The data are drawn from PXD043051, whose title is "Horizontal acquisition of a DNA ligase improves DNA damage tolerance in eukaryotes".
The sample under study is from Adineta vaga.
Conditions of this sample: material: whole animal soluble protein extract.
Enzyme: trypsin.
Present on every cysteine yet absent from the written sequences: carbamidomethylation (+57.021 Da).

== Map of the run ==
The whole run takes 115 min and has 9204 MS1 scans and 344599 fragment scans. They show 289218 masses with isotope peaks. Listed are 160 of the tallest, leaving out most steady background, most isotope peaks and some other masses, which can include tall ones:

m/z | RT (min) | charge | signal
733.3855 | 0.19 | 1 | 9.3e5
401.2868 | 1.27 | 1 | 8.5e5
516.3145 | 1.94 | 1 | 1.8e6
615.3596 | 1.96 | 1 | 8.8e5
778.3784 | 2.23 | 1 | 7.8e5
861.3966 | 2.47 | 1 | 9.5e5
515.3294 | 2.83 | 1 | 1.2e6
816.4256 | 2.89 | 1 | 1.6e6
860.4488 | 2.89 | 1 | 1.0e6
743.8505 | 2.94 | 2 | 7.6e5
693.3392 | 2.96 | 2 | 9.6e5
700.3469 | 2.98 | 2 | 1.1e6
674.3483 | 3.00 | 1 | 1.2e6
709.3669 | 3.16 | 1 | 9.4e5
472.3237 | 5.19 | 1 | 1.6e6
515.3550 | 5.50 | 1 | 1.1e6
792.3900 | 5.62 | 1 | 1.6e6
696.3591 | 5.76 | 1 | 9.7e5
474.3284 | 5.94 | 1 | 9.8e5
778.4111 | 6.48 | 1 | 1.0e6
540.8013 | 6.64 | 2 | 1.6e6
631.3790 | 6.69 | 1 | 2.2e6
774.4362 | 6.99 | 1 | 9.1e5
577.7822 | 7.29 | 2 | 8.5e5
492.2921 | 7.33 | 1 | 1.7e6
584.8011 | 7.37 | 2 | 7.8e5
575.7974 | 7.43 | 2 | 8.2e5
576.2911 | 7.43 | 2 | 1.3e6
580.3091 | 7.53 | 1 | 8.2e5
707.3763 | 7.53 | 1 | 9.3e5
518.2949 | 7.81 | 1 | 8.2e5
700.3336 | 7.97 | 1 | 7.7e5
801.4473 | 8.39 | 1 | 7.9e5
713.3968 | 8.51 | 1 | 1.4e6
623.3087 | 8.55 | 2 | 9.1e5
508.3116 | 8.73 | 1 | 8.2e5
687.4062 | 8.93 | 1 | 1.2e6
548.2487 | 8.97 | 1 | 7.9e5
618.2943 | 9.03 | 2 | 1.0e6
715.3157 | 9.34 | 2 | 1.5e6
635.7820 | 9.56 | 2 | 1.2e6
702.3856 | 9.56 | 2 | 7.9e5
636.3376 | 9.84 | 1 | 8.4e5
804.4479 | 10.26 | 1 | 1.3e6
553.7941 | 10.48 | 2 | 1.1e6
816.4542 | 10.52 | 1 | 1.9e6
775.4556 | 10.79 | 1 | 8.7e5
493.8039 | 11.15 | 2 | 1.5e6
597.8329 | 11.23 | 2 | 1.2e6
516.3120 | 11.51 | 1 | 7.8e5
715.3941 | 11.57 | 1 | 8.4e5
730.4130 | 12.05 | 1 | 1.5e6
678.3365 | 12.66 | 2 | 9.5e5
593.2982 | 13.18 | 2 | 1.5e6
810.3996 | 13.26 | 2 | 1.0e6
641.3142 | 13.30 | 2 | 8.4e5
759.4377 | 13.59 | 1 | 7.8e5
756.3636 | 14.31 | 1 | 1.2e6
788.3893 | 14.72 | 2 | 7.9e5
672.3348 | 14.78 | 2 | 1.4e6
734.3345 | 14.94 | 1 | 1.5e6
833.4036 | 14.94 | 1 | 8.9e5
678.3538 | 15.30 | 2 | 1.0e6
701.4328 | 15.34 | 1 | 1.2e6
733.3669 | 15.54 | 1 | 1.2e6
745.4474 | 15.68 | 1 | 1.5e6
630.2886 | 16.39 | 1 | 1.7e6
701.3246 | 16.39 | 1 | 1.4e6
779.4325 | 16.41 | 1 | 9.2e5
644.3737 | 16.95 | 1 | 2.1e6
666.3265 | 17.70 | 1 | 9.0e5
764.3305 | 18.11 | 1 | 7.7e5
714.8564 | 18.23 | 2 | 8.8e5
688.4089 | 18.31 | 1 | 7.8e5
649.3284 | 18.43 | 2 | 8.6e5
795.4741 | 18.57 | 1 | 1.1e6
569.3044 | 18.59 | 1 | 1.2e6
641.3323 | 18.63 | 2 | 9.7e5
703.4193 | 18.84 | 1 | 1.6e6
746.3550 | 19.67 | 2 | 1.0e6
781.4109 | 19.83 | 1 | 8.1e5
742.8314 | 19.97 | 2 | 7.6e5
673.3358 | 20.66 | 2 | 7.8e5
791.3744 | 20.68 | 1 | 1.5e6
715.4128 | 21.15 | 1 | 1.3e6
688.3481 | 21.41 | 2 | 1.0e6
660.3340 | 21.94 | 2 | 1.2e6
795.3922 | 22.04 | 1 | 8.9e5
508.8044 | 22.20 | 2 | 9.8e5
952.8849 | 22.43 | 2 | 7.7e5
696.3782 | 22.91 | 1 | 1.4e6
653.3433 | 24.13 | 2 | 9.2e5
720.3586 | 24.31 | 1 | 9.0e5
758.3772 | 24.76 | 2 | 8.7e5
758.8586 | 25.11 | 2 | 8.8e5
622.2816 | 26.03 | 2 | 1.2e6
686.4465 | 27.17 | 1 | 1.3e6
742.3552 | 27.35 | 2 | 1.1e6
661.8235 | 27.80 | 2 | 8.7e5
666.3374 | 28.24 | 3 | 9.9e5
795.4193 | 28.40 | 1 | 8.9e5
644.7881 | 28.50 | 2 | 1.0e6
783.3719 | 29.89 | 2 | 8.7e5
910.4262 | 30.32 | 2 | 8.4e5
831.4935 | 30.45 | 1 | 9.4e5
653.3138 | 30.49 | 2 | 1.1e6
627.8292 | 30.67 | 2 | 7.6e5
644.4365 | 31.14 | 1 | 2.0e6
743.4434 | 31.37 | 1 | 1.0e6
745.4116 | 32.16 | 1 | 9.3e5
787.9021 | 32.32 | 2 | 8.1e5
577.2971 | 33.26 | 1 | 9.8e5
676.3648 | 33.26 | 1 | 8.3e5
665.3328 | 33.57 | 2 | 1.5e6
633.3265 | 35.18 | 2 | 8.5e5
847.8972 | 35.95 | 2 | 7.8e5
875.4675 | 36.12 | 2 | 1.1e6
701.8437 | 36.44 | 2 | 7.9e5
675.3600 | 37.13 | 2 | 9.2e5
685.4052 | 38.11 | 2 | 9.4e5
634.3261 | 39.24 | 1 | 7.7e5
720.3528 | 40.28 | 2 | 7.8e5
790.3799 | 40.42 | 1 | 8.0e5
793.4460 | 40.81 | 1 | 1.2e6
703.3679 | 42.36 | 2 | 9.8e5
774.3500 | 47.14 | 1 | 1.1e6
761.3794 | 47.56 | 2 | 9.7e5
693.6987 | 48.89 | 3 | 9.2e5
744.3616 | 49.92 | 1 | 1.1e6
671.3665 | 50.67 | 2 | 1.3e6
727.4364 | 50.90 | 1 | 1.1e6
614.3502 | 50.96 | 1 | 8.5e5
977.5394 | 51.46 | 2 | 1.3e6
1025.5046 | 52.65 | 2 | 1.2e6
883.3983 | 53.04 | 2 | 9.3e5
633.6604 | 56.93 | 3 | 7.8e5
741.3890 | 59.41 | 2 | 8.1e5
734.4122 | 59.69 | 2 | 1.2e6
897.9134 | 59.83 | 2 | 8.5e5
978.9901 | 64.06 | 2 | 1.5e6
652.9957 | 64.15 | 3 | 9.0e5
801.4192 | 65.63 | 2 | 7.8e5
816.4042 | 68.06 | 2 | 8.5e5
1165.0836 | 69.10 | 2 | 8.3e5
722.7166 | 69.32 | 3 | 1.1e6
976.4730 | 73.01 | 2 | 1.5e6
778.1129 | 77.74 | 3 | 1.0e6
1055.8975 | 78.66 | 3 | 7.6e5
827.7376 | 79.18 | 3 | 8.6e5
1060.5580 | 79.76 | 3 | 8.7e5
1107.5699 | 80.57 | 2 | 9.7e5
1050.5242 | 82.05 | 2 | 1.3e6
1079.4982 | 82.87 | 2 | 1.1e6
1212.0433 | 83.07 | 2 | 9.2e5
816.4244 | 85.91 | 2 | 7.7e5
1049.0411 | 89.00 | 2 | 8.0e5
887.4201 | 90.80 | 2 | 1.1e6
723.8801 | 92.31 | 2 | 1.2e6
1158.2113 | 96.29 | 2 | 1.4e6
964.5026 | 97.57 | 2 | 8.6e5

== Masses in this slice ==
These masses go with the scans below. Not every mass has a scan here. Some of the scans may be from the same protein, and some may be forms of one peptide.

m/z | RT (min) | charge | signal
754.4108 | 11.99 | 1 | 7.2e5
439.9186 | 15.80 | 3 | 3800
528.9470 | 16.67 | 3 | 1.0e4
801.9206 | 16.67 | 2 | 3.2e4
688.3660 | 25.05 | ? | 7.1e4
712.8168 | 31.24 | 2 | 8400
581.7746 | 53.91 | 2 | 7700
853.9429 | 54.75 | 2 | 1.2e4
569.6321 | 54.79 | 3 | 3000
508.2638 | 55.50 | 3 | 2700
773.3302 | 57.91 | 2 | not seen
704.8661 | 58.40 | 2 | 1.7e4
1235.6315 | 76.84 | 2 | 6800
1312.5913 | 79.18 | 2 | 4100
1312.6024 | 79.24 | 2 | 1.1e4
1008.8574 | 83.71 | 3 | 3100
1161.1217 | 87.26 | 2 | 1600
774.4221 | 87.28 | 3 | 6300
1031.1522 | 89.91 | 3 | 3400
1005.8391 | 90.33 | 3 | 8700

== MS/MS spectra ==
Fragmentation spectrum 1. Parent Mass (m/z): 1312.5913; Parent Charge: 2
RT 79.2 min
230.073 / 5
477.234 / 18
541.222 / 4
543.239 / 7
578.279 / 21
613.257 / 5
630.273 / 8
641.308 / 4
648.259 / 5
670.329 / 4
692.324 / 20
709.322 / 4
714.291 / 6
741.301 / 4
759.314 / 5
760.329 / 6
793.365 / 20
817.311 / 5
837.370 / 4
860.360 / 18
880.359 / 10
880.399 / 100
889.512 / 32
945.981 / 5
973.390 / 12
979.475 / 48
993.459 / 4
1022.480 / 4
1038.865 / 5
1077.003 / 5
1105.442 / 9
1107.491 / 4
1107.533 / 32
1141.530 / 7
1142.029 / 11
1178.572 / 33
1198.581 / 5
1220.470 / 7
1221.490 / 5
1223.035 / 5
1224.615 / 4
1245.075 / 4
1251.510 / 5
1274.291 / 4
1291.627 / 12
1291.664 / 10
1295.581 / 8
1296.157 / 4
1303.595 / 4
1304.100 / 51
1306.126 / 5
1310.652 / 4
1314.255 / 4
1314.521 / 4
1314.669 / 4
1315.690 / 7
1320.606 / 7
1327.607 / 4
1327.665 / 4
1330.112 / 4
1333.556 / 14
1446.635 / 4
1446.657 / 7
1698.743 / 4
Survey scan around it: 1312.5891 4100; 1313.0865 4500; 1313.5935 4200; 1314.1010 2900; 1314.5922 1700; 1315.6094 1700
Candidates, best first: {"NDLEASETMNDILAQVSTNTENSK": "60%", "NDIEASETMNDILAQVSTNTENSK": "30%"}
Leucine and isoleucine cannot be told apart here.
From: AP-1 complex subunit gamma (EDS130_LOCUS9428, A0A813Z6F5, Adineta ricciae)
Annotated peaks under the best match:
477.234,y(4)
578.279,y(5)
692.324,y(6)
793.365,y(7)
880.399,y(8)
979.475,y(9)
1107.533,y(10)
1178.572,y(11)
1291.664,y(12)
1077.003,y(20)++
1141.530,y(21)++
230.073,b(2)
543.239,b(5)
630.273,b(6)
759.314,b(7)
860.360,b(8)
1105.442,b(10)
1220.470,b(11)
1333.556,b(12)
1446.635,b(13)
613.257,b(6)-NH3
741.301,b(7)-H2O
973.390,b(9)-H2O
1303.595,p-H2O++
1304.100,p-NH3++
1142.029,y(21)++ M+1

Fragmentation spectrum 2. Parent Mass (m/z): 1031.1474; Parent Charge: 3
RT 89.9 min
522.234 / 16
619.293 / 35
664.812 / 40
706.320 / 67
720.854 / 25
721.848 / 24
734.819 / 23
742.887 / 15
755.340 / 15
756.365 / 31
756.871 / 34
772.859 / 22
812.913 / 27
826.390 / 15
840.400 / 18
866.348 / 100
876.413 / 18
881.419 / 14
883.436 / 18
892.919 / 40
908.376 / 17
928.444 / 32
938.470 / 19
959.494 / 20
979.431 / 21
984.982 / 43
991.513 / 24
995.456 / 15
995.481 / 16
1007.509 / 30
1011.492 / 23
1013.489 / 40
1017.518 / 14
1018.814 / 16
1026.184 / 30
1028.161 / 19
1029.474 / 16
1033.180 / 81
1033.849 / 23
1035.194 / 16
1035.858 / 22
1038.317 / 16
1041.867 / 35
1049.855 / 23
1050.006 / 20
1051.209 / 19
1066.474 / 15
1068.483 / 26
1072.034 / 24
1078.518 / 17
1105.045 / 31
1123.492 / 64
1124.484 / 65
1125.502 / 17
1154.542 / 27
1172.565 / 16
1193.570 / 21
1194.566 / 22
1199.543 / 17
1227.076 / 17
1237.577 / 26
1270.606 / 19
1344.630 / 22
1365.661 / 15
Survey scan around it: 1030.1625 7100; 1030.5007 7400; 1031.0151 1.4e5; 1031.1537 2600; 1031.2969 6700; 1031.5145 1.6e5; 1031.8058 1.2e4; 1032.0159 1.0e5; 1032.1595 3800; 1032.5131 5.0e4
Candidates, best first: {"NDLNHSNQYIAGLALCALGSICSPEMSR": "99%"}
From: AP-1 complex subunit gamma (EDS130_LOCUS9428, A0A813Z6F5, Adineta ricciae)
Annotated peaks:
522.234,y(4)
619.293,y(5)
706.320,y(6)
866.348,y(7)
979.431,y(8)
1066.474,y(9)
1123.492,y(10)
826.390,y(15)++
1199.543,b(10)
1270.606,b(11)
720.854,b(13)++
756.365,b(14)++
812.913,b(15)++
892.919,b(16)++
928.444,b(17)++
984.982,b(18)++
1013.489,b(19)++
1193.570,b(22)++
1105.045,b(21)-NH3++
756.871,b(14)++ M+1

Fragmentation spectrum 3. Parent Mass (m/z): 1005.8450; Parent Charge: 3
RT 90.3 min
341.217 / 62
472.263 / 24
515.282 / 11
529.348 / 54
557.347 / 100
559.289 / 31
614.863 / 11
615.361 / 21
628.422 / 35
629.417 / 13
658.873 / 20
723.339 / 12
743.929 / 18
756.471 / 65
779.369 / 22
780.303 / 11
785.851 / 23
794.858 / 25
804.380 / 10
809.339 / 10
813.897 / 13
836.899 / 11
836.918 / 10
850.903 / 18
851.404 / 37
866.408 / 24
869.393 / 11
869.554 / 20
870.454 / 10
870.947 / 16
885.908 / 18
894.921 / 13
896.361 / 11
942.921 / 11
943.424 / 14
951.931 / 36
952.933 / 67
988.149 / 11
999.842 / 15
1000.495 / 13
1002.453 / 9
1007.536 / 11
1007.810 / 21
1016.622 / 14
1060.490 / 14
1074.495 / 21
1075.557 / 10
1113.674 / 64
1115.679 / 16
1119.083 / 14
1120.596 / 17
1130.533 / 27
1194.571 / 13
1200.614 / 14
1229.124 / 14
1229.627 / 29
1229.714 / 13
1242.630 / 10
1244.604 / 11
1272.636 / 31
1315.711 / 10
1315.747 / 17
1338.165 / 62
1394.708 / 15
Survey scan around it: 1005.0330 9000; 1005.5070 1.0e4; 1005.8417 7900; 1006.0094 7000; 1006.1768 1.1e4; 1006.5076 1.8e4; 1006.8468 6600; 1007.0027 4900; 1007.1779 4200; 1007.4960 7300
Candidates, best first: {"NLIMSGYSPEHDVSGISDPFLQVQLLR": "99%"}
From: AP-1 complex subunit gamma (EDS130_LOCUS9428, A0A813Z6F5, Adineta ricciae)
Annotated peaks:
529.348,y(4)
628.422,y(5)
756.471,y(6)
869.554,y(7)
1016.622,y(8)
1113.674,y(9)
557.347,y(9)++
614.863,y(10)++
1315.747,y(11)
1075.557,y(19)++
1119.083,y(20)++
1200.614,y(21)++
1229.124,y(22)++
1272.636,y(23)++
1338.165,y(24)++
1394.708,y(25)++
341.217,b(3)
472.263,b(4)
559.289,b(5)
779.369,b(7)
866.408,b(8)
850.903,b(16)++
951.931,b(18)++
1130.533,b(21)++
1194.571,b(22)++
1074.495,b(10)-H2O
785.851,b(15)-NH3++
885.908,b(17)-NH3++
942.921,b(18)-H2O++
943.424,b(18)-NH3++
999.842,p-H2O+++
851.404,b(16)++ M+1
1229.627,y(22)++ M+1

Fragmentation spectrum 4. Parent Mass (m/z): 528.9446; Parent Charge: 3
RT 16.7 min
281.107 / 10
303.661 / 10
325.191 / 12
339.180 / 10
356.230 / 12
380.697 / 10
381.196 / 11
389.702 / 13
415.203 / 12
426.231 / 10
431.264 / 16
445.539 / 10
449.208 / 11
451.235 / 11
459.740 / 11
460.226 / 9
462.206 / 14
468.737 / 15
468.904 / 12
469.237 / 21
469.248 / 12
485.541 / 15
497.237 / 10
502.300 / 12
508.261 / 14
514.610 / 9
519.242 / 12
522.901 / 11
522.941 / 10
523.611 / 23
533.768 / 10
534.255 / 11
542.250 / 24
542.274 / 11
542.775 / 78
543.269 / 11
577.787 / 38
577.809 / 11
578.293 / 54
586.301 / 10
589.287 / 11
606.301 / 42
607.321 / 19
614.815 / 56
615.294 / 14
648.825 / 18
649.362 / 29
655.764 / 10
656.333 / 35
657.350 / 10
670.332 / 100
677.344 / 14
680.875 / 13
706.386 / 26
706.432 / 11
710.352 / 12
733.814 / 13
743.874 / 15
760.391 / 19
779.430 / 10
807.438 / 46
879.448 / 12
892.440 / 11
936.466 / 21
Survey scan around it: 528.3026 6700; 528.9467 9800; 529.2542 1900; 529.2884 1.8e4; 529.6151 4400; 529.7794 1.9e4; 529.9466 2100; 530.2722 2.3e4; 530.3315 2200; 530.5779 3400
Candidates, best first: unassigned

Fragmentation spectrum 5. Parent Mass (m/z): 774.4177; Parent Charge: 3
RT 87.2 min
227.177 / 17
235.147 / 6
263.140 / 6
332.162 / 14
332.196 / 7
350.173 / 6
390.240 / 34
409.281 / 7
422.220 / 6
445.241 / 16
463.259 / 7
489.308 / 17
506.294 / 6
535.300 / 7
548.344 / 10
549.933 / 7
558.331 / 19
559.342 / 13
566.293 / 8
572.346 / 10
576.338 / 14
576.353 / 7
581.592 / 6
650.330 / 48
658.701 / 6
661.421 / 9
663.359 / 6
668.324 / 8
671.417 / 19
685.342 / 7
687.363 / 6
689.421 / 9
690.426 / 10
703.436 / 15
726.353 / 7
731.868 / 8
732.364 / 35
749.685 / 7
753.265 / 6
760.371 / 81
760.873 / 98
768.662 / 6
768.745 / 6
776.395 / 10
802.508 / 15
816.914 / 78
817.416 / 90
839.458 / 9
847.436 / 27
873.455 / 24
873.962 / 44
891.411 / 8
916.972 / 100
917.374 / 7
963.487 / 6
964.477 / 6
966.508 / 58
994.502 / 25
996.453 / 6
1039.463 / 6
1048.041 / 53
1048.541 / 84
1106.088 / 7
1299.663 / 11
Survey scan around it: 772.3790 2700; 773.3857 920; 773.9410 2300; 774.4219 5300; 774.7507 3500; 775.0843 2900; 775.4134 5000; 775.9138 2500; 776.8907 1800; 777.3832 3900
Candidates, best first: {"LLYVSLLGYPAHFGQLECLK": "99%"}
From: AP-1 complex subunit gamma (EDS130_LOCUS9428, A0A813Z6F5, Adineta ricciae)
Annotated peaks:
847.436,y(7)
994.502,y(8)
1299.663,y(11)
650.330,y(11)++
731.868,y(12)++
760.371,y(13)++
816.914,y(14)++
873.455,y(15)++
916.972,y(16)++
966.508,y(17)++
1048.041,y(18)++
227.177,b(2)
390.240,b(3)
489.308,b(4)
576.338,b(5)
689.421,b(6)
802.508,b(7)
558.331,b(5)-H2O
671.417,b(6)-H2O
548.344,a(5)
768.745,p-NH3+++
263.140,int(YV)
332.162,int(YPA)
350.173,int(YVS)
463.259,int(LYVS)
760.873,y(13)++ M+1
817.416,y(14)++ M+1
873.962,y(15)++ M+1
1048.541,y(18)++ M+1

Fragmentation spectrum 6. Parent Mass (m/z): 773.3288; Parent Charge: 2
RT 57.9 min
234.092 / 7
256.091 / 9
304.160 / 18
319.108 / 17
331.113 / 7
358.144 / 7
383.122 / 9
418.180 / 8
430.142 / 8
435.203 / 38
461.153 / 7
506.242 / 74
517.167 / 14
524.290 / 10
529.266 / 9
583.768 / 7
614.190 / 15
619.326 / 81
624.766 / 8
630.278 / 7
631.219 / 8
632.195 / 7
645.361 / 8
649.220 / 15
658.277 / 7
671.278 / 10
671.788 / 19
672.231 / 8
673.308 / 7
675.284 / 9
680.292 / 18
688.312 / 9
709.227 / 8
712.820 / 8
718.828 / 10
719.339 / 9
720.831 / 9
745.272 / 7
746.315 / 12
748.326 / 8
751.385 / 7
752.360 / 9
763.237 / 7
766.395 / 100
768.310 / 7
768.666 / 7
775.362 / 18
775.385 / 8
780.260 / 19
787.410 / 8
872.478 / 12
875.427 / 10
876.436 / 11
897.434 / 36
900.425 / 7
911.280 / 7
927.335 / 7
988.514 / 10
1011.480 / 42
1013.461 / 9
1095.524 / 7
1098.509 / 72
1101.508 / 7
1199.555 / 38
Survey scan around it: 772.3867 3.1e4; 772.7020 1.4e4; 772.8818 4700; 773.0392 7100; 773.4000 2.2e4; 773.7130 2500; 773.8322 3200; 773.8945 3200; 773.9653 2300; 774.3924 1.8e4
Candidates, best first: {"ADCTSNMFLAMER": "99%"}
From: AP-1 complex subunit gamma (EDS130_LOCUS9428, A0A813Z6F5, Adineta ricciae)
Annotated peaks:
304.160,y(2)
435.203,y(3)
506.242,y(4)
619.326,y(5)
766.395,y(6)
897.434,y(7)
1011.480,y(8)
1098.509,y(9)
1199.555,y(10)
680.292,y(11)++
649.220,b(6)
780.260,b(7)
927.335,b(8)
418.180,y(3)-NH3
671.788,y(11)-NH3++
430.142,b(4)-H2O
517.167,b(5)-H2O
631.219,b(6)-H2O
632.195,b(6)-NH3
763.237,b(7)-NH3
319.108,a(3)

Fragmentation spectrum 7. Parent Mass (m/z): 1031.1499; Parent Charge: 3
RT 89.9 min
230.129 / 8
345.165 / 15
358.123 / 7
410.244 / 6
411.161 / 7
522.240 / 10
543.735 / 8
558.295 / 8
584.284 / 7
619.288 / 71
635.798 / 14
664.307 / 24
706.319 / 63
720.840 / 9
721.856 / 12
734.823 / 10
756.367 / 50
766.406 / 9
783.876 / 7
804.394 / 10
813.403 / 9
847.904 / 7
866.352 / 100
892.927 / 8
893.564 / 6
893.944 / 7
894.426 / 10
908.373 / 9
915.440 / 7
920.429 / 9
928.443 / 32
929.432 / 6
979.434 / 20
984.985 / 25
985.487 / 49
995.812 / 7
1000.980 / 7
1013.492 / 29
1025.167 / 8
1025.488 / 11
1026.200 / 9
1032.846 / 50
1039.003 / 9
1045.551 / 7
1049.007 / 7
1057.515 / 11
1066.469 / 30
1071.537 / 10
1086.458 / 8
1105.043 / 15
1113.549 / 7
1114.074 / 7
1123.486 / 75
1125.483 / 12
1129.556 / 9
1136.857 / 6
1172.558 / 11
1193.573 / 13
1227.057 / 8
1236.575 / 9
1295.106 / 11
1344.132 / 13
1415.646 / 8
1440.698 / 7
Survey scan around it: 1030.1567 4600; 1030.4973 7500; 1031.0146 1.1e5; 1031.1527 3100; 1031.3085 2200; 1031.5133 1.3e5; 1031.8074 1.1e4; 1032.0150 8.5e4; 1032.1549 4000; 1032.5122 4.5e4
The same precursor as scan 2 and at about the same time. The peaks in common include scan 2's b(22)++, y(4), y(5), y(6), y(7), y(8), y(9) and y(10).
Candidates, best first: {"NDLNHSNQYIAGLALCALGSICSPEMSR": "99%"}
From: AP-1 complex subunit gamma (EDS130_LOCUS9428, A0A813Z6F5, Adineta ricciae)
Annotated peaks:
522.240,y(4)
619.288,y(5)
706.319,y(6)
866.352,y(7)
979.434,y(8)
1066.469,y(9)
1123.486,y(10)
1236.575,y(11)
1086.458,b(9)
543.735,b(9)++
635.798,b(11)++
664.307,b(12)++
1440.698,b(13)
720.840,b(13)++
756.367,b(14)++
892.927,b(16)++
928.443,b(17)++
984.985,b(18)++
1013.492,b(19)++
1113.549,b(21)++
1193.573,b(22)++
1415.646,b(26)++
804.394,b(15)-NH3++
1105.043,b(21)-NH3++
1025.488,p-NH3+++
985.487,b(18)++ M+1

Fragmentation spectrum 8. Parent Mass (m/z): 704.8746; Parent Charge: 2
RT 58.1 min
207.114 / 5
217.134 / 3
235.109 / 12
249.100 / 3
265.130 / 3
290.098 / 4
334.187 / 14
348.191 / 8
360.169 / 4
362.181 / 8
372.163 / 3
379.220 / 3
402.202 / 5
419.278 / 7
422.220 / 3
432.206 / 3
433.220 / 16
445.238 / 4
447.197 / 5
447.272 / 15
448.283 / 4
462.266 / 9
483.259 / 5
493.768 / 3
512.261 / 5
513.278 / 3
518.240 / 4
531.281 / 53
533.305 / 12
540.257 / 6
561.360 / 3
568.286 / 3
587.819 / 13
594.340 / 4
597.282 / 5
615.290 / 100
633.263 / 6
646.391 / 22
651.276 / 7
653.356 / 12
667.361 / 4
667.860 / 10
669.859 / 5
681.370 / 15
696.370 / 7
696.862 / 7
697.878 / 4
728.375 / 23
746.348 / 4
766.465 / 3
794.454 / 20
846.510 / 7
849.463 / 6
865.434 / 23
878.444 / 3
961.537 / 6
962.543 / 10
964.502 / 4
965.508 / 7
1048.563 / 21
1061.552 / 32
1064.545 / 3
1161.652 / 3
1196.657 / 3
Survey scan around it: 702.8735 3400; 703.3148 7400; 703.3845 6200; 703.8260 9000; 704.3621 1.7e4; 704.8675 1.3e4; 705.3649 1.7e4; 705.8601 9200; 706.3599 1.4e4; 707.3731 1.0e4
Candidates, best first: {"AYLPVHIPASFHG": "99%"}
From: Pyruvate decarboxylase (XAT740_LOCUS32658, A0A815ITY4, Adineta ricciae)
Annotated peaks:
360.169,y(3)
447.197,y(4)
518.240,y(5)
615.290,y(6)
728.375,y(7)
865.434,y(8)
433.220,y(8)++
964.502,y(9)
1061.552,y(10)
531.281,y(10)++
587.819,y(11)++
235.109,b(2)
348.191,b(3)
445.238,b(4)
681.370,b(6)
794.454,b(7)
962.543,b(9)
1196.657,b(11)
667.361,b(12)++
597.282,y(6)-H2O
207.114,a(2)
766.465,a(7)
696.370,p-NH3++
334.187,int(PVH)
447.272,int(LPVH)
540.257,int(PASFH)

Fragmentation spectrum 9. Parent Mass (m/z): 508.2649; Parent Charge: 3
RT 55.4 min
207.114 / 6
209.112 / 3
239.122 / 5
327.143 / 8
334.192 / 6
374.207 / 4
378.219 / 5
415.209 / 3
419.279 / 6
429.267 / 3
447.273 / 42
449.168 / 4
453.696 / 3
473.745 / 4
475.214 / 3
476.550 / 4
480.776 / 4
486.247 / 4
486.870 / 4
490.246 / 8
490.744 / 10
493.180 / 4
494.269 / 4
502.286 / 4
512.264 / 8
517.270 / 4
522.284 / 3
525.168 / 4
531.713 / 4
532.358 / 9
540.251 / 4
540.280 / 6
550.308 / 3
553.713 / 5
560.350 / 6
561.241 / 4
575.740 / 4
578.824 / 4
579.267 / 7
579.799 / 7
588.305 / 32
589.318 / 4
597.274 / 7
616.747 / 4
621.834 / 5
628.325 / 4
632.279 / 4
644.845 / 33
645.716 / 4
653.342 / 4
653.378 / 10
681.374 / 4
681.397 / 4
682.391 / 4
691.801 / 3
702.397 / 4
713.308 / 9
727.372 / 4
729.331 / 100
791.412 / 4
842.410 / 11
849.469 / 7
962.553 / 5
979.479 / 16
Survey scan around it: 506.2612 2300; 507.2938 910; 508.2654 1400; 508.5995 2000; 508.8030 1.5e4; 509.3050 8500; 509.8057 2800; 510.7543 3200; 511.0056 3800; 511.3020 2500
Against scan 8, the neutral mass is about 114.04 Da heavier. Shared peaks include scan 8's b(6) and b(9). Moved by the same mass: that scan's y(4) to 561.241 (y(5) here), y(5) to 632.279 (y(6) here), y(6) to 729.331 (y(7) here), y(7) to 842.410 (y(8) here), y(8) to 979.479 (y(9) here).
Candidates, best first: {"AYLPVHIPASFHGN": "99%"}
From: Pyruvate decarboxylase (XAT740_LOCUS32658, A0A815ITY4, Adineta ricciae)
Annotated peaks:
327.143,y(3)
561.241,y(5)
632.279,y(6)
729.331,y(7)
842.410,y(8)
979.479,y(9)
490.246,y(9)++
588.305,y(11)++
644.845,y(12)++
681.374,b(6)
962.553,b(9)
579.799,y(11)-NH3++
207.114,a(2)
653.378,a(6)
334.192,int(PVH)
374.207,int(YLP)
447.273,int(LPVH)

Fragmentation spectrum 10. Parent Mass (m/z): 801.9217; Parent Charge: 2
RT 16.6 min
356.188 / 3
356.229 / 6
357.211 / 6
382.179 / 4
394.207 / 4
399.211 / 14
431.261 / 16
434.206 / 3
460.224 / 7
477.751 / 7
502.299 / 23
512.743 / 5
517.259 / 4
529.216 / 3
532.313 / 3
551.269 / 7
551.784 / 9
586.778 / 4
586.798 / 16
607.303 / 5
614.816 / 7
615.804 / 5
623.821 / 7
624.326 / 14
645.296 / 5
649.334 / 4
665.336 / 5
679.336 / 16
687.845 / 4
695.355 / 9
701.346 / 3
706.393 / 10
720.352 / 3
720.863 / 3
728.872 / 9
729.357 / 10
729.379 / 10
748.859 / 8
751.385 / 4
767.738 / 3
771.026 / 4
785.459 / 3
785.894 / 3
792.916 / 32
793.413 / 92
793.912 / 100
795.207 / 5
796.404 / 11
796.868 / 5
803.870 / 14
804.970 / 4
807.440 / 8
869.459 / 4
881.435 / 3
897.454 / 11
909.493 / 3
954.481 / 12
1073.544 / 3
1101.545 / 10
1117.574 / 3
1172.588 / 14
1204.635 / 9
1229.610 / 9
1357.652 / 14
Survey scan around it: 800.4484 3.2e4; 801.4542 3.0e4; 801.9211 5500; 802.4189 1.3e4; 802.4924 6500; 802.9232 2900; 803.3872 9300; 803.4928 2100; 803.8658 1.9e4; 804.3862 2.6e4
Candidates, best first: {"QNRPQATTGFAGQVK": "99%"}
From: Pyruvate decarboxylase (XAT740_LOCUS32658, A0A815ITY4, Adineta ricciae)
Annotated peaks:
431.261,y(4)
502.299,y(5)
706.393,y(7)
807.440,y(8)
1204.635,y(12)
399.211,b(3)
624.326,b(5)
695.355,b(6)
796.404,b(7)
897.454,b(8)
954.481,b(9)
1101.545,b(10)
551.269,b(10)++
1172.588,b(11)
586.798,b(11)++
1229.610,b(12)
1357.652,b(13)
679.336,b(13)++
728.872,b(14)++
356.229,y(3)-H2O
357.211,y(3)-NH3
729.379,y(14)-NH3++
382.179,b(3)-NH3
607.303,b(5)-NH3
720.352,b(14)-NH3++
869.459,a(8)
1073.544,a(10)
792.916,p-H2O++
793.413,p-NH3++
793.912,p-NH3++ M+1

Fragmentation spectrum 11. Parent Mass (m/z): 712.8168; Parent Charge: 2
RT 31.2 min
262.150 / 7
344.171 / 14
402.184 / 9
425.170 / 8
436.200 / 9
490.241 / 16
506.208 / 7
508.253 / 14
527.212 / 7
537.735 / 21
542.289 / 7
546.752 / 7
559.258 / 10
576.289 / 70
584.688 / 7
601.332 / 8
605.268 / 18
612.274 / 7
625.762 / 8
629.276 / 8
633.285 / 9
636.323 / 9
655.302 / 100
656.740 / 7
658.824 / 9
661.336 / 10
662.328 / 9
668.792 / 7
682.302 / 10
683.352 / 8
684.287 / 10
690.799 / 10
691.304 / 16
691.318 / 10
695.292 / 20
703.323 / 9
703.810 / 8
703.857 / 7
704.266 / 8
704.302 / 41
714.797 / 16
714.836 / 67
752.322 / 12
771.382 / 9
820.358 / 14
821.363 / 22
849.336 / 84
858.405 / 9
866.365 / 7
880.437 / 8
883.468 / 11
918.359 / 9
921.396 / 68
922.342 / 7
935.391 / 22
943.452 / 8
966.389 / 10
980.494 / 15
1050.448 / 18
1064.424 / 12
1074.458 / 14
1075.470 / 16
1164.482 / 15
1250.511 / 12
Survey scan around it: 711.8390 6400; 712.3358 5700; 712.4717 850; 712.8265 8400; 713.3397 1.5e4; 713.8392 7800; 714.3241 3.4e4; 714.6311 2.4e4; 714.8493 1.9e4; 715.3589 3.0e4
Candidates, best first: {"DAFRDEDNTWR": "99%"}
From: AP-1 complex subunit gamma (EDS130_LOCUS9428, A0A813Z6F5, Adineta ricciae)
Annotated peaks:
576.289,y(4)
691.318,y(5)
820.358,y(6)
935.391,y(7)
655.302,y(10)++
490.241,b(4)
605.268,b(5)
849.336,b(7)
425.170,b(7)++
1064.424,b(9)
1250.511,b(10)
625.762,b(10)++
344.171,y(2)-NH3
559.258,y(4)-NH3
918.359,y(7)-NH3
1074.458,y(8)-NH3
537.735,y(8)-NH3++
703.810,p-H2O++
704.302,p-NH3++
1075.470,y(8)-NH3 M+1

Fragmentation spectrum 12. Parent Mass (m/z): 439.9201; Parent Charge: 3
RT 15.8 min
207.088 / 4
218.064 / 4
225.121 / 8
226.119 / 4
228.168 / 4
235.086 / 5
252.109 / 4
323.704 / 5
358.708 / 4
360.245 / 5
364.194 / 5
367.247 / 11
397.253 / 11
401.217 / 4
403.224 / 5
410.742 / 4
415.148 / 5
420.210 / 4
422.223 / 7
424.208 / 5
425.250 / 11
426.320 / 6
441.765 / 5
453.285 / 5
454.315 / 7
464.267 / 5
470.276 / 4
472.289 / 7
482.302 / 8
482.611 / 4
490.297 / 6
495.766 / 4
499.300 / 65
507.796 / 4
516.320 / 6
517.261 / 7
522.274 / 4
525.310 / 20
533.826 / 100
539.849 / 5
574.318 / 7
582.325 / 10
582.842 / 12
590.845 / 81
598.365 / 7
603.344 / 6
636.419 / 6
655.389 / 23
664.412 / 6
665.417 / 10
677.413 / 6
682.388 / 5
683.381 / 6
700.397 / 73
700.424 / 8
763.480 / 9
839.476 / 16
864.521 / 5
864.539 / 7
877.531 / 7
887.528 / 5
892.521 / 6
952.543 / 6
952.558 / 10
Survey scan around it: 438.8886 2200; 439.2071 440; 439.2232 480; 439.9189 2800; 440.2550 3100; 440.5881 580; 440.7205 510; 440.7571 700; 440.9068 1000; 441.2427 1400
Candidates, best first: {"HNPIRPSIVER": "99%"}
From: AP-1 complex subunit gamma (EDS130_LOCUS9428, A0A813Z6F5, Adineta ricciae)
Annotated peaks:
403.224,y(3)
516.320,y(4)
603.344,y(5)
700.397,y(6)
533.826,y(9)++
590.845,y(10)++
252.109,b(2)
507.796,b(9)++
682.388,y(6)-H2O
683.381,y(6)-NH3
839.476,y(7)-NH3
952.558,y(8)-NH3
525.310,y(9)-NH3++
582.325,y(10)-NH3++
235.086,b(2)-NH3
367.247,int(PIR)
664.412,int(PIRPSI)

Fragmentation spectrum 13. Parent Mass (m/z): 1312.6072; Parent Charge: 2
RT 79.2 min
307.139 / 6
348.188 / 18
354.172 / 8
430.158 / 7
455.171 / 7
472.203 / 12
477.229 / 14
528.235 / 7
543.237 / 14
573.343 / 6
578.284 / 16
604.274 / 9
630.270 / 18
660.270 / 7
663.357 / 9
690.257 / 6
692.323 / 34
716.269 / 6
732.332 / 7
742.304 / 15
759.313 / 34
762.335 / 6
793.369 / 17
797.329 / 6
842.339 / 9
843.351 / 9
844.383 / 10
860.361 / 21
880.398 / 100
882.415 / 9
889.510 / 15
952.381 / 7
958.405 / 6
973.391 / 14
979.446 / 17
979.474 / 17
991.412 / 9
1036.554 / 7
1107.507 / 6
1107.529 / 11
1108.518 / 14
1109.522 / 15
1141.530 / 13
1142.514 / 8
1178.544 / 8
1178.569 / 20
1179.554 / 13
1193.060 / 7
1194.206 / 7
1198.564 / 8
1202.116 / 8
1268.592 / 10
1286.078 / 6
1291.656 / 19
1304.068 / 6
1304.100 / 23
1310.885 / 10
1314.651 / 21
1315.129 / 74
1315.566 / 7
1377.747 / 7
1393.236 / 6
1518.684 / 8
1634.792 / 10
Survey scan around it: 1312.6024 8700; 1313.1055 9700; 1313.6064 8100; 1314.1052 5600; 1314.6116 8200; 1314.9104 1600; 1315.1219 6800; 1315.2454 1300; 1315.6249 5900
Candidates, best first: {"NDLEASETMNDILAQVSTNTENSK": "65%", "NDIEASETMNDILAQVSTNTENSK": "35%"}
Leucine and isoleucine cannot be told apart here.
From: AP-1 complex subunit gamma (EDS130_LOCUS9428, A0A813Z6F5, Adineta ricciae)
Annotated peaks under the best match:
348.188,y(3)
477.229,y(4)
578.284,y(5)
692.323,y(6)
793.369,y(7)
880.398,y(8)
979.474,y(9)
1107.529,y(10)
1178.569,y(11)
1291.656,y(12)
1141.530,y(21)++
472.203,b(4)
543.237,b(5)
630.270,b(6)
759.313,b(7)
860.361,b(8)
991.412,b(9)
455.171,b(4)-NH3
742.304,b(7)-NH3
842.339,b(8)-H2O
843.351,b(8)-NH3
973.391,b(9)-H2O
1315.566,b(12)-H2O
1304.100,p-NH3++

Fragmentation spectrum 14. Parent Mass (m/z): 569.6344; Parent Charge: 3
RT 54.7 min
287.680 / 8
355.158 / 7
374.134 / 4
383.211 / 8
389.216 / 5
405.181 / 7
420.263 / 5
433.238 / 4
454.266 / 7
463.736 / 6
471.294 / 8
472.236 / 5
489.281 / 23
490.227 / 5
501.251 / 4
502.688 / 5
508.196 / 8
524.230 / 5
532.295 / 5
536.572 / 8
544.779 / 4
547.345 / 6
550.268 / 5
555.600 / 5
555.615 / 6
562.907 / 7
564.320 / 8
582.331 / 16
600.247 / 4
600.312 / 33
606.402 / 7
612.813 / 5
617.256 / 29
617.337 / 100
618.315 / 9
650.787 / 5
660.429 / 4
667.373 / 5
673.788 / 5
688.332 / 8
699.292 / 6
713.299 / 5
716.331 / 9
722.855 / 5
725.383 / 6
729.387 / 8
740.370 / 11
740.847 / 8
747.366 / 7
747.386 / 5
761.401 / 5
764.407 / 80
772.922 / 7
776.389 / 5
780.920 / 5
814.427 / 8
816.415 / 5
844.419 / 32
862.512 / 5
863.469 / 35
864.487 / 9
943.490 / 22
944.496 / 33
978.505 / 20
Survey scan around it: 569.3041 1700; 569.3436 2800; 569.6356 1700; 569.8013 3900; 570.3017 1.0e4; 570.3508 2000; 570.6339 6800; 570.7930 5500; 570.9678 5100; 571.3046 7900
Candidates, best first: {"KVPEQFDVFQNSIR": "99%"}
From: AP-1 complex subunit gamma (EDS130_LOCUS9428, A0A813Z6F5, Adineta ricciae)
Annotated peaks:
489.281,y(4)
617.337,y(5)
764.407,y(6)
863.469,y(7)
978.505,y(8)
740.370,y(12)++
454.266,b(4)
582.331,b(5)
729.387,b(6)
844.419,b(7)
943.490,b(8)
600.312,y(5)-NH3
747.386,y(6)-NH3
618.315,y(10)-H2O++
564.320,b(5)-H2O
463.736,b(8)-NH3++
490.227,int(QFDV)
617.256,int(PEQFD)
716.331,int(PEQFDV)

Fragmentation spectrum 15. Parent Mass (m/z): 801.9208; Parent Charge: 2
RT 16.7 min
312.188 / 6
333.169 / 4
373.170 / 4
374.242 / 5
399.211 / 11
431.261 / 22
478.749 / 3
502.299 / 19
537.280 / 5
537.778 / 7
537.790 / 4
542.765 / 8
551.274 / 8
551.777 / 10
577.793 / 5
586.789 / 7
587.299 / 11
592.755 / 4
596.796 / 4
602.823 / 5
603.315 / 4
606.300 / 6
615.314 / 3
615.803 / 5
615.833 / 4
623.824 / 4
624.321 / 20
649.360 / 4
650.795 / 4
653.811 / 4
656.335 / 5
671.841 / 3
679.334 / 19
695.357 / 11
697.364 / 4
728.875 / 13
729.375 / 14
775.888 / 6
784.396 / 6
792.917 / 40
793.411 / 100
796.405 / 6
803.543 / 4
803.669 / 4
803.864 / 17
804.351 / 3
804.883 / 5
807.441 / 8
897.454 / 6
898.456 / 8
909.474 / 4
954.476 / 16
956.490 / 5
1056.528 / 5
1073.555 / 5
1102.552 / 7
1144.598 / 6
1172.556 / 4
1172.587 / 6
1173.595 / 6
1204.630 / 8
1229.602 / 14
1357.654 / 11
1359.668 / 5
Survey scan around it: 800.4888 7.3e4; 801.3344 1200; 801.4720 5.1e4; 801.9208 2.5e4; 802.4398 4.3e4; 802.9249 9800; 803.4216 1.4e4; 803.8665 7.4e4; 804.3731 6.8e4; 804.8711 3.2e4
Same precursor as scan 10 and at about the same time. Recurring here: that scan's b(12), b(13), b(13)++, b(14)++, y(4), y(5), y(8) and y(12).
Candidates, best first: {"QNRPQATTGFAGQVK": "99%"}
From: Pyruvate decarboxylase (XAT740_LOCUS32658, A0A815ITY4, Adineta ricciae)
Annotated peaks:
374.242,y(3)
431.261,y(4)
502.299,y(5)
649.360,y(6)
807.441,y(8)
1204.630,y(12)
602.823,y(12)++
399.211,b(3)
624.321,b(5)
695.357,b(6)
796.405,b(7)
897.454,b(8)
954.476,b(9)
551.274,b(10)++
1172.587,b(11)
586.789,b(11)++
1229.602,b(12)
615.314,b(12)++
1357.654,b(13)
679.334,b(13)++
728.875,b(14)++
729.375,y(14)-NH3++
606.300,b(5)-H2O
542.765,b(10)-NH3++
577.793,b(11)-H2O++
792.917,p-H2O++
793.411,p-NH3++
551.777,b(10)++ M+1
1173.595,b(11) M+1

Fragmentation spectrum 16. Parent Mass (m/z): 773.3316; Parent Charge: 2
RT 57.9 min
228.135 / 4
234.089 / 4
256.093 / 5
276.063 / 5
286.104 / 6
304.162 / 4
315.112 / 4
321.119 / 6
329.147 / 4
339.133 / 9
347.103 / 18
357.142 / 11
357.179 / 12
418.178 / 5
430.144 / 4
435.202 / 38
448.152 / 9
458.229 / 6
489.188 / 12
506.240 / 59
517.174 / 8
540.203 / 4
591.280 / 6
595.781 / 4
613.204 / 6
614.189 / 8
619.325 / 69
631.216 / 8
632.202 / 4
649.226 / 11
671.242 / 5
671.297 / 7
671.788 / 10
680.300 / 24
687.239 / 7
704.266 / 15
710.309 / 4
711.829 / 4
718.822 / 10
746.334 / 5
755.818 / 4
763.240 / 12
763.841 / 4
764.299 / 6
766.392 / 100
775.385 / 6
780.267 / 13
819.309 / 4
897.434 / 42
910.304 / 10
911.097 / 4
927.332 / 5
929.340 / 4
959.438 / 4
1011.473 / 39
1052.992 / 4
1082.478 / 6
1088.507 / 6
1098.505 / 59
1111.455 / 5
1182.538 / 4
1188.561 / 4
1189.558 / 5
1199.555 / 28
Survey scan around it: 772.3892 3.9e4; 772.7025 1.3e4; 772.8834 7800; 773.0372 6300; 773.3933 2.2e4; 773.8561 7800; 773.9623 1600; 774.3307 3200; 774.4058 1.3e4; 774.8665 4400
The same precursor as scan 6 and at about the same time. Shared peaks include scan 6's y(4), y(5), y(6), y(7), y(8), y(9), y(10) and y(11)++.
Candidates, best first: {"ADCTSNMFLAMER": "99%"}
From: AP-1 complex subunit gamma (EDS130_LOCUS9428, A0A813Z6F5, Adineta ricciae)
Annotated peaks:
304.162,y(2)
435.202,y(3)
506.240,y(4)
619.325,y(5)
766.392,y(6)
897.434,y(7)
1011.473,y(8)
1098.505,y(9)
1199.555,y(10)
680.300,y(11)++
347.103,b(3)
448.152,b(4)
649.226,b(6)
780.267,b(7)
927.332,b(8)
1111.455,b(10)
418.178,y(3)-NH3
1182.538,y(10)-NH3
591.280,y(10)-H2O++
671.297,y(11)-H2O++
671.788,y(11)-NH3++
430.144,b(4)-H2O
517.174,b(5)-H2O
631.216,b(6)-H2O
632.202,b(6)-NH3
763.240,b(7)-NH3
910.304,b(8)-NH3
276.063,int(DC)

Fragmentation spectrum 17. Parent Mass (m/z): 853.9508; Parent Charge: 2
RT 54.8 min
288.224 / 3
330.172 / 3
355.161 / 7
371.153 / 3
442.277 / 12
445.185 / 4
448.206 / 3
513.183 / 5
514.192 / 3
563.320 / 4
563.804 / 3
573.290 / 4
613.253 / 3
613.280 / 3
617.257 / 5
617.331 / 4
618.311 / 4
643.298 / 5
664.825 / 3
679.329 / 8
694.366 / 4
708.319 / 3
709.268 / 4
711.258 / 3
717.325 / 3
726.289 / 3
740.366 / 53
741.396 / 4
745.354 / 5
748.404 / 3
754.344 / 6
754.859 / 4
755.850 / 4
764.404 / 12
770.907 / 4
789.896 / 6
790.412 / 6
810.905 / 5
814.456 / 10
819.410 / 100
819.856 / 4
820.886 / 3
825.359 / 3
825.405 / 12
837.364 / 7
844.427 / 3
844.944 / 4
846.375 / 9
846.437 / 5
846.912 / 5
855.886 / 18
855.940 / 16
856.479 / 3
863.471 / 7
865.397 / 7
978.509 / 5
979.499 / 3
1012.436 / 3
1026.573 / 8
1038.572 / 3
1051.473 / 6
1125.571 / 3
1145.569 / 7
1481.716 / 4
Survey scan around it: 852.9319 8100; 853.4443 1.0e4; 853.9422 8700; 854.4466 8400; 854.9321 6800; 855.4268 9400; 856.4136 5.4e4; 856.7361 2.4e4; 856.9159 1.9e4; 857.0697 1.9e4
Same neutral mass as scan 14, at another charge and at about the same time. The peaks in common include that scan's b(7), y(5), y(6), y(7), y(8) and y(12)++.
Candidates, best first: {"KVPEQFDVFQNSIR": "99%"}
From: AP-1 complex subunit gamma (EDS130_LOCUS9428, A0A813Z6F5, Adineta ricciae)
Annotated peaks:
617.331,y(5)
764.404,y(6)
863.471,y(7)
978.509,y(8)
1125.571,y(9)
740.366,y(12)++
789.896,y(13)++
844.427,b(7)
846.437,y(7)-NH3
618.311,y(10)-H2O++
844.944,p-H2O++
355.161,int(PEQ)
617.257,int(PEQFD)

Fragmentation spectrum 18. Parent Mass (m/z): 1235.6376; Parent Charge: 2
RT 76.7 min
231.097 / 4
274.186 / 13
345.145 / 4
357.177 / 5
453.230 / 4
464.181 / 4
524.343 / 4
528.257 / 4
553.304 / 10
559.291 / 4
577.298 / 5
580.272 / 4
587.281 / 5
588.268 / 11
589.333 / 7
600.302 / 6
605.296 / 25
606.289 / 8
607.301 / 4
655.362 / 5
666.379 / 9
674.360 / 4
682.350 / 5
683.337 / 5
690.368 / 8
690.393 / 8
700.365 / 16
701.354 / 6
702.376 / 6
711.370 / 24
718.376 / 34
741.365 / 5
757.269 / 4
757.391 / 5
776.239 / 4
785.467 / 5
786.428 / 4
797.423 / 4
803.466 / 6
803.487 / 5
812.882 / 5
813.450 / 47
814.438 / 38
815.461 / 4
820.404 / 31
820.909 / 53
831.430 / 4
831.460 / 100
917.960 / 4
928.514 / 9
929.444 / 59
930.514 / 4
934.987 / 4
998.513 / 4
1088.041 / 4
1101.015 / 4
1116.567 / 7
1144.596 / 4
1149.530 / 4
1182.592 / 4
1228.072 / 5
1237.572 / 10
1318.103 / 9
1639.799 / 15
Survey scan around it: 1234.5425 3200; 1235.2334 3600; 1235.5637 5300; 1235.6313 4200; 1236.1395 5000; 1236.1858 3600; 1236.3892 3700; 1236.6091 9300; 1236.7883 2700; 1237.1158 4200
Candidates, best first: {"TFNLELLPPNSTTIPANNSGDVR": "90%"}
From: AP-1 complex subunit gamma (EDS130_LOCUS9428, A0A813Z6F5, Adineta ricciae)
Annotated peaks:
274.186,y(2)
929.444,y(9)
1639.799,y(16)
820.404,y(16)++
605.296,b(5)
718.376,b(6)
831.460,b(7)
928.514,b(8)
587.281,b(5)-H2O
588.268,b(5)-NH3
700.365,b(6)-H2O
701.354,b(6)-NH3
813.450,b(7)-H2O
814.438,b(7)-NH3
577.298,a(5)
803.466,a(7)
357.177,int(NLE)
820.909,y(16)++ M+1

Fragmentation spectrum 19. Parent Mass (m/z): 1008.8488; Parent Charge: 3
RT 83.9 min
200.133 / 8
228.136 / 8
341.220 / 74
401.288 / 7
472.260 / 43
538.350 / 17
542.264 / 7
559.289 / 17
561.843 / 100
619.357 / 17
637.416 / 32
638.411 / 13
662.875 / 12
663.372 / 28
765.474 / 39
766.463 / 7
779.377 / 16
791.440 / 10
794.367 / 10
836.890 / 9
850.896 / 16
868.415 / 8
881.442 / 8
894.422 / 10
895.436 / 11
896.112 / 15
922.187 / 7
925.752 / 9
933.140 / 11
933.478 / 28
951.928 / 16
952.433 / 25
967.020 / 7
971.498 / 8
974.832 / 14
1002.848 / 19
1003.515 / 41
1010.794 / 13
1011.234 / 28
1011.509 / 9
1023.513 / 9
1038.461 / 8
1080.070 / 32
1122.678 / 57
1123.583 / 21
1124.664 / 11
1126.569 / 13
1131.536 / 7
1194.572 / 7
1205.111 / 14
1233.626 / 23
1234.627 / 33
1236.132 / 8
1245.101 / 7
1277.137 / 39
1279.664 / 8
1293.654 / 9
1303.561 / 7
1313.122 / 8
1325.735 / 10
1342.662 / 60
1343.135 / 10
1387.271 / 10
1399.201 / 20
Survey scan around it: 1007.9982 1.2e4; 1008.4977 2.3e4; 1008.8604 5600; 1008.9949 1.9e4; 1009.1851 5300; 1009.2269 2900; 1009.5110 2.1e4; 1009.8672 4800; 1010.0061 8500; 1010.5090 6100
Candidates, best first: {"NLIMSGYSPEHDVSGISDPFLQVHLLR": "99%"}
From: a variant or close relative of AP-1 complex subunit gamma (EDS130_LOCUS9428, A0A813Z6F5, Adineta ricciae)
Annotated peaks:
401.288,y(3)
538.350,y(4)
637.416,y(5)
765.474,y(6)
1122.678,y(9)
561.843,y(9)++
619.357,y(10)++
662.875,y(11)++
791.440,y(14)++
967.020,y(17)++
1080.070,y(19)++
1123.583,y(20)++
1205.111,y(21)++
1233.626,y(22)++
1277.137,y(23)++
1342.662,y(24)++
1399.201,y(25)++
933.140,y(25)+++
228.136,b(2)
341.220,b(3)
472.260,b(4)
559.289,b(5)
779.377,b(7)
794.367,b(15)++
850.896,b(16)++
894.422,b(17)++
951.928,b(18)++
1194.572,b(22)++
542.264,b(5)-NH3
1002.848,p-H2O+++
933.478,y(25)+++ M+1
952.433,b(18)++ M+1

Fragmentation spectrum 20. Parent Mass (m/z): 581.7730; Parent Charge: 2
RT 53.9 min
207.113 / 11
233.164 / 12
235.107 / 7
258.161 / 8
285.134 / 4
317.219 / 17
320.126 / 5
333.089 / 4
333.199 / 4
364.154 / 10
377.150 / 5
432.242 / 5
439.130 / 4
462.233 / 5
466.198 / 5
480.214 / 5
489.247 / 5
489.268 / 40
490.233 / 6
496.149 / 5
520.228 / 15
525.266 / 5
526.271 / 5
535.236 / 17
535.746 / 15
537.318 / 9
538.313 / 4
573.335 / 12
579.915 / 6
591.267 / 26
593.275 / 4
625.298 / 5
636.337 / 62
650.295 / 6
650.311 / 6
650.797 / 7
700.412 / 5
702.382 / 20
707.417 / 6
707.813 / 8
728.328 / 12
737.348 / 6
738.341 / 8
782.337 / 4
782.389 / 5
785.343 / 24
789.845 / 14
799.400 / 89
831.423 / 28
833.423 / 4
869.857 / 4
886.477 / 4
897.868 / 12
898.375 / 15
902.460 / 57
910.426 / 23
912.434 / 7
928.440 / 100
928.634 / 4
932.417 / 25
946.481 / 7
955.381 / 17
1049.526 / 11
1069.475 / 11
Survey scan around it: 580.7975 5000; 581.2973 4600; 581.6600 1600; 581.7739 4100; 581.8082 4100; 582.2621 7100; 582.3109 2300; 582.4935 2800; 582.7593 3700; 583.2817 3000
Candidates, best first: {"SFEYFGDGLK": "99%"}
From: Pyruvate decarboxylase (XAT740_LOCUS32658, A0A815ITY4, Adineta ricciae) (or a close relative)
Annotated peaks:
317.219,y(3)
432.242,y(4)
489.268,y(5)
636.337,y(6)
799.400,y(7)
928.440,y(8)
235.107,b(2)
364.154,b(3)
910.426,y(8)-H2O
207.113,a(2)
320.126,int(FGD)
Further peaks fit a co-eluting peptide: VWMDGCYDMVHFGHANACR, 4+, precursor 582.24. Ions: y(4) 520.228, y(5) 591.267, y(6) 728.328, y(7) 785.343, y(8) 932.417, y(9) 1069.475

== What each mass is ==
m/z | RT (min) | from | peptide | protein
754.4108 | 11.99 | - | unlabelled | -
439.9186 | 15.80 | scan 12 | HNPIRPSIVER | AP-1 complex subunit gamma (A0A813Z6F5)
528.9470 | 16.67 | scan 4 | unlabelled | -
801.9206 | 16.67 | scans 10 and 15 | QNRPQATTGFAGQVK | Pyruvate decarboxylase (A0A815ITY4)
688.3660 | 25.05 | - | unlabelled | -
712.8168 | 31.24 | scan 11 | DAFRDEDNTWR | AP-1 complex subunit gamma (A0A813Z6F5)
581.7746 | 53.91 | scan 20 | SFEYFGDGLK | Pyruvate decarboxylase (A0A815ITY4) (or a close relative)
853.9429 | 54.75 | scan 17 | KVPEQFDVFQNSIR | AP-1 complex subunit gamma (A0A813Z6F5)
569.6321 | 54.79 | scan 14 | KVPEQFDVFQNSIR | AP-1 complex subunit gamma (A0A813Z6F5)
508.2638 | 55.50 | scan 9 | AYLPVHIPASFHGN | Pyruvate decarboxylase (A0A815ITY4)
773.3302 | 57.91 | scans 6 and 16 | ADCTSNMFLAMER | AP-1 complex subunit gamma (A0A813Z6F5)
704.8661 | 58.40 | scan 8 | AYLPVHIPASFHG | Pyruvate decarboxylase (A0A815ITY4)
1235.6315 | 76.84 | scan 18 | TFNLELLPPNSTTIPANNSGDVR | AP-1 complex subunit gamma (A0A813Z6F5)
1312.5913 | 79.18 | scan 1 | NDLEASETMNDILAQVSTNTENSK (I or L uncertain) | AP-1 complex subunit gamma (A0A813Z6F5)
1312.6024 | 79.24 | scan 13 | NDLEASETMNDILAQVSTNTENSK (I or L uncertain) | AP-1 complex subunit gamma (A0A813Z6F5)
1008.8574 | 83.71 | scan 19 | NLIMSGYSPEHDVSGISDPFLQVHLLR | a variant or close relative of AP-1 complex subunit gamma (A0A813Z6F5)
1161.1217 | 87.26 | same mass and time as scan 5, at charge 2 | LLYVSLLGYPAHFGQLECLK | AP-1 complex subunit gamma (A0A813Z6F5)
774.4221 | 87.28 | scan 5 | LLYVSLLGYPAHFGQLECLK | AP-1 complex subunit gamma (A0A813Z6F5)
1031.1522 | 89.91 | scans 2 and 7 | NDLNHSNQYIAGLALCALGSICSPEMSR | AP-1 complex subunit gamma (A0A813Z6F5)
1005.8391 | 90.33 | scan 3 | NLIMSGYSPEHDVSGISDPFLQVQLLR | AP-1 complex subunit gamma (A0A813Z6F5)

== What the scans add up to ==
- Scans 1, 2, 3, 5, 6, 7, 11, 12, 13, 14, 16, 17, 18 and 19: 10 peptides of AP-1 complex subunit gamma (EDS130_LOCUS9428, A0A813Z6F5, Adineta ricciae) or of its close relatives.
- Scans 8, 9, 10, 15 and 20: 4 peptides of Pyruvate decarboxylase (XAT740_LOCUS32658, A0A815ITY4, Adineta ricciae). These scans cover residues 498-522 and 1144-1157 of its 1159 residues. 1 of the peptides could also come from a close relative.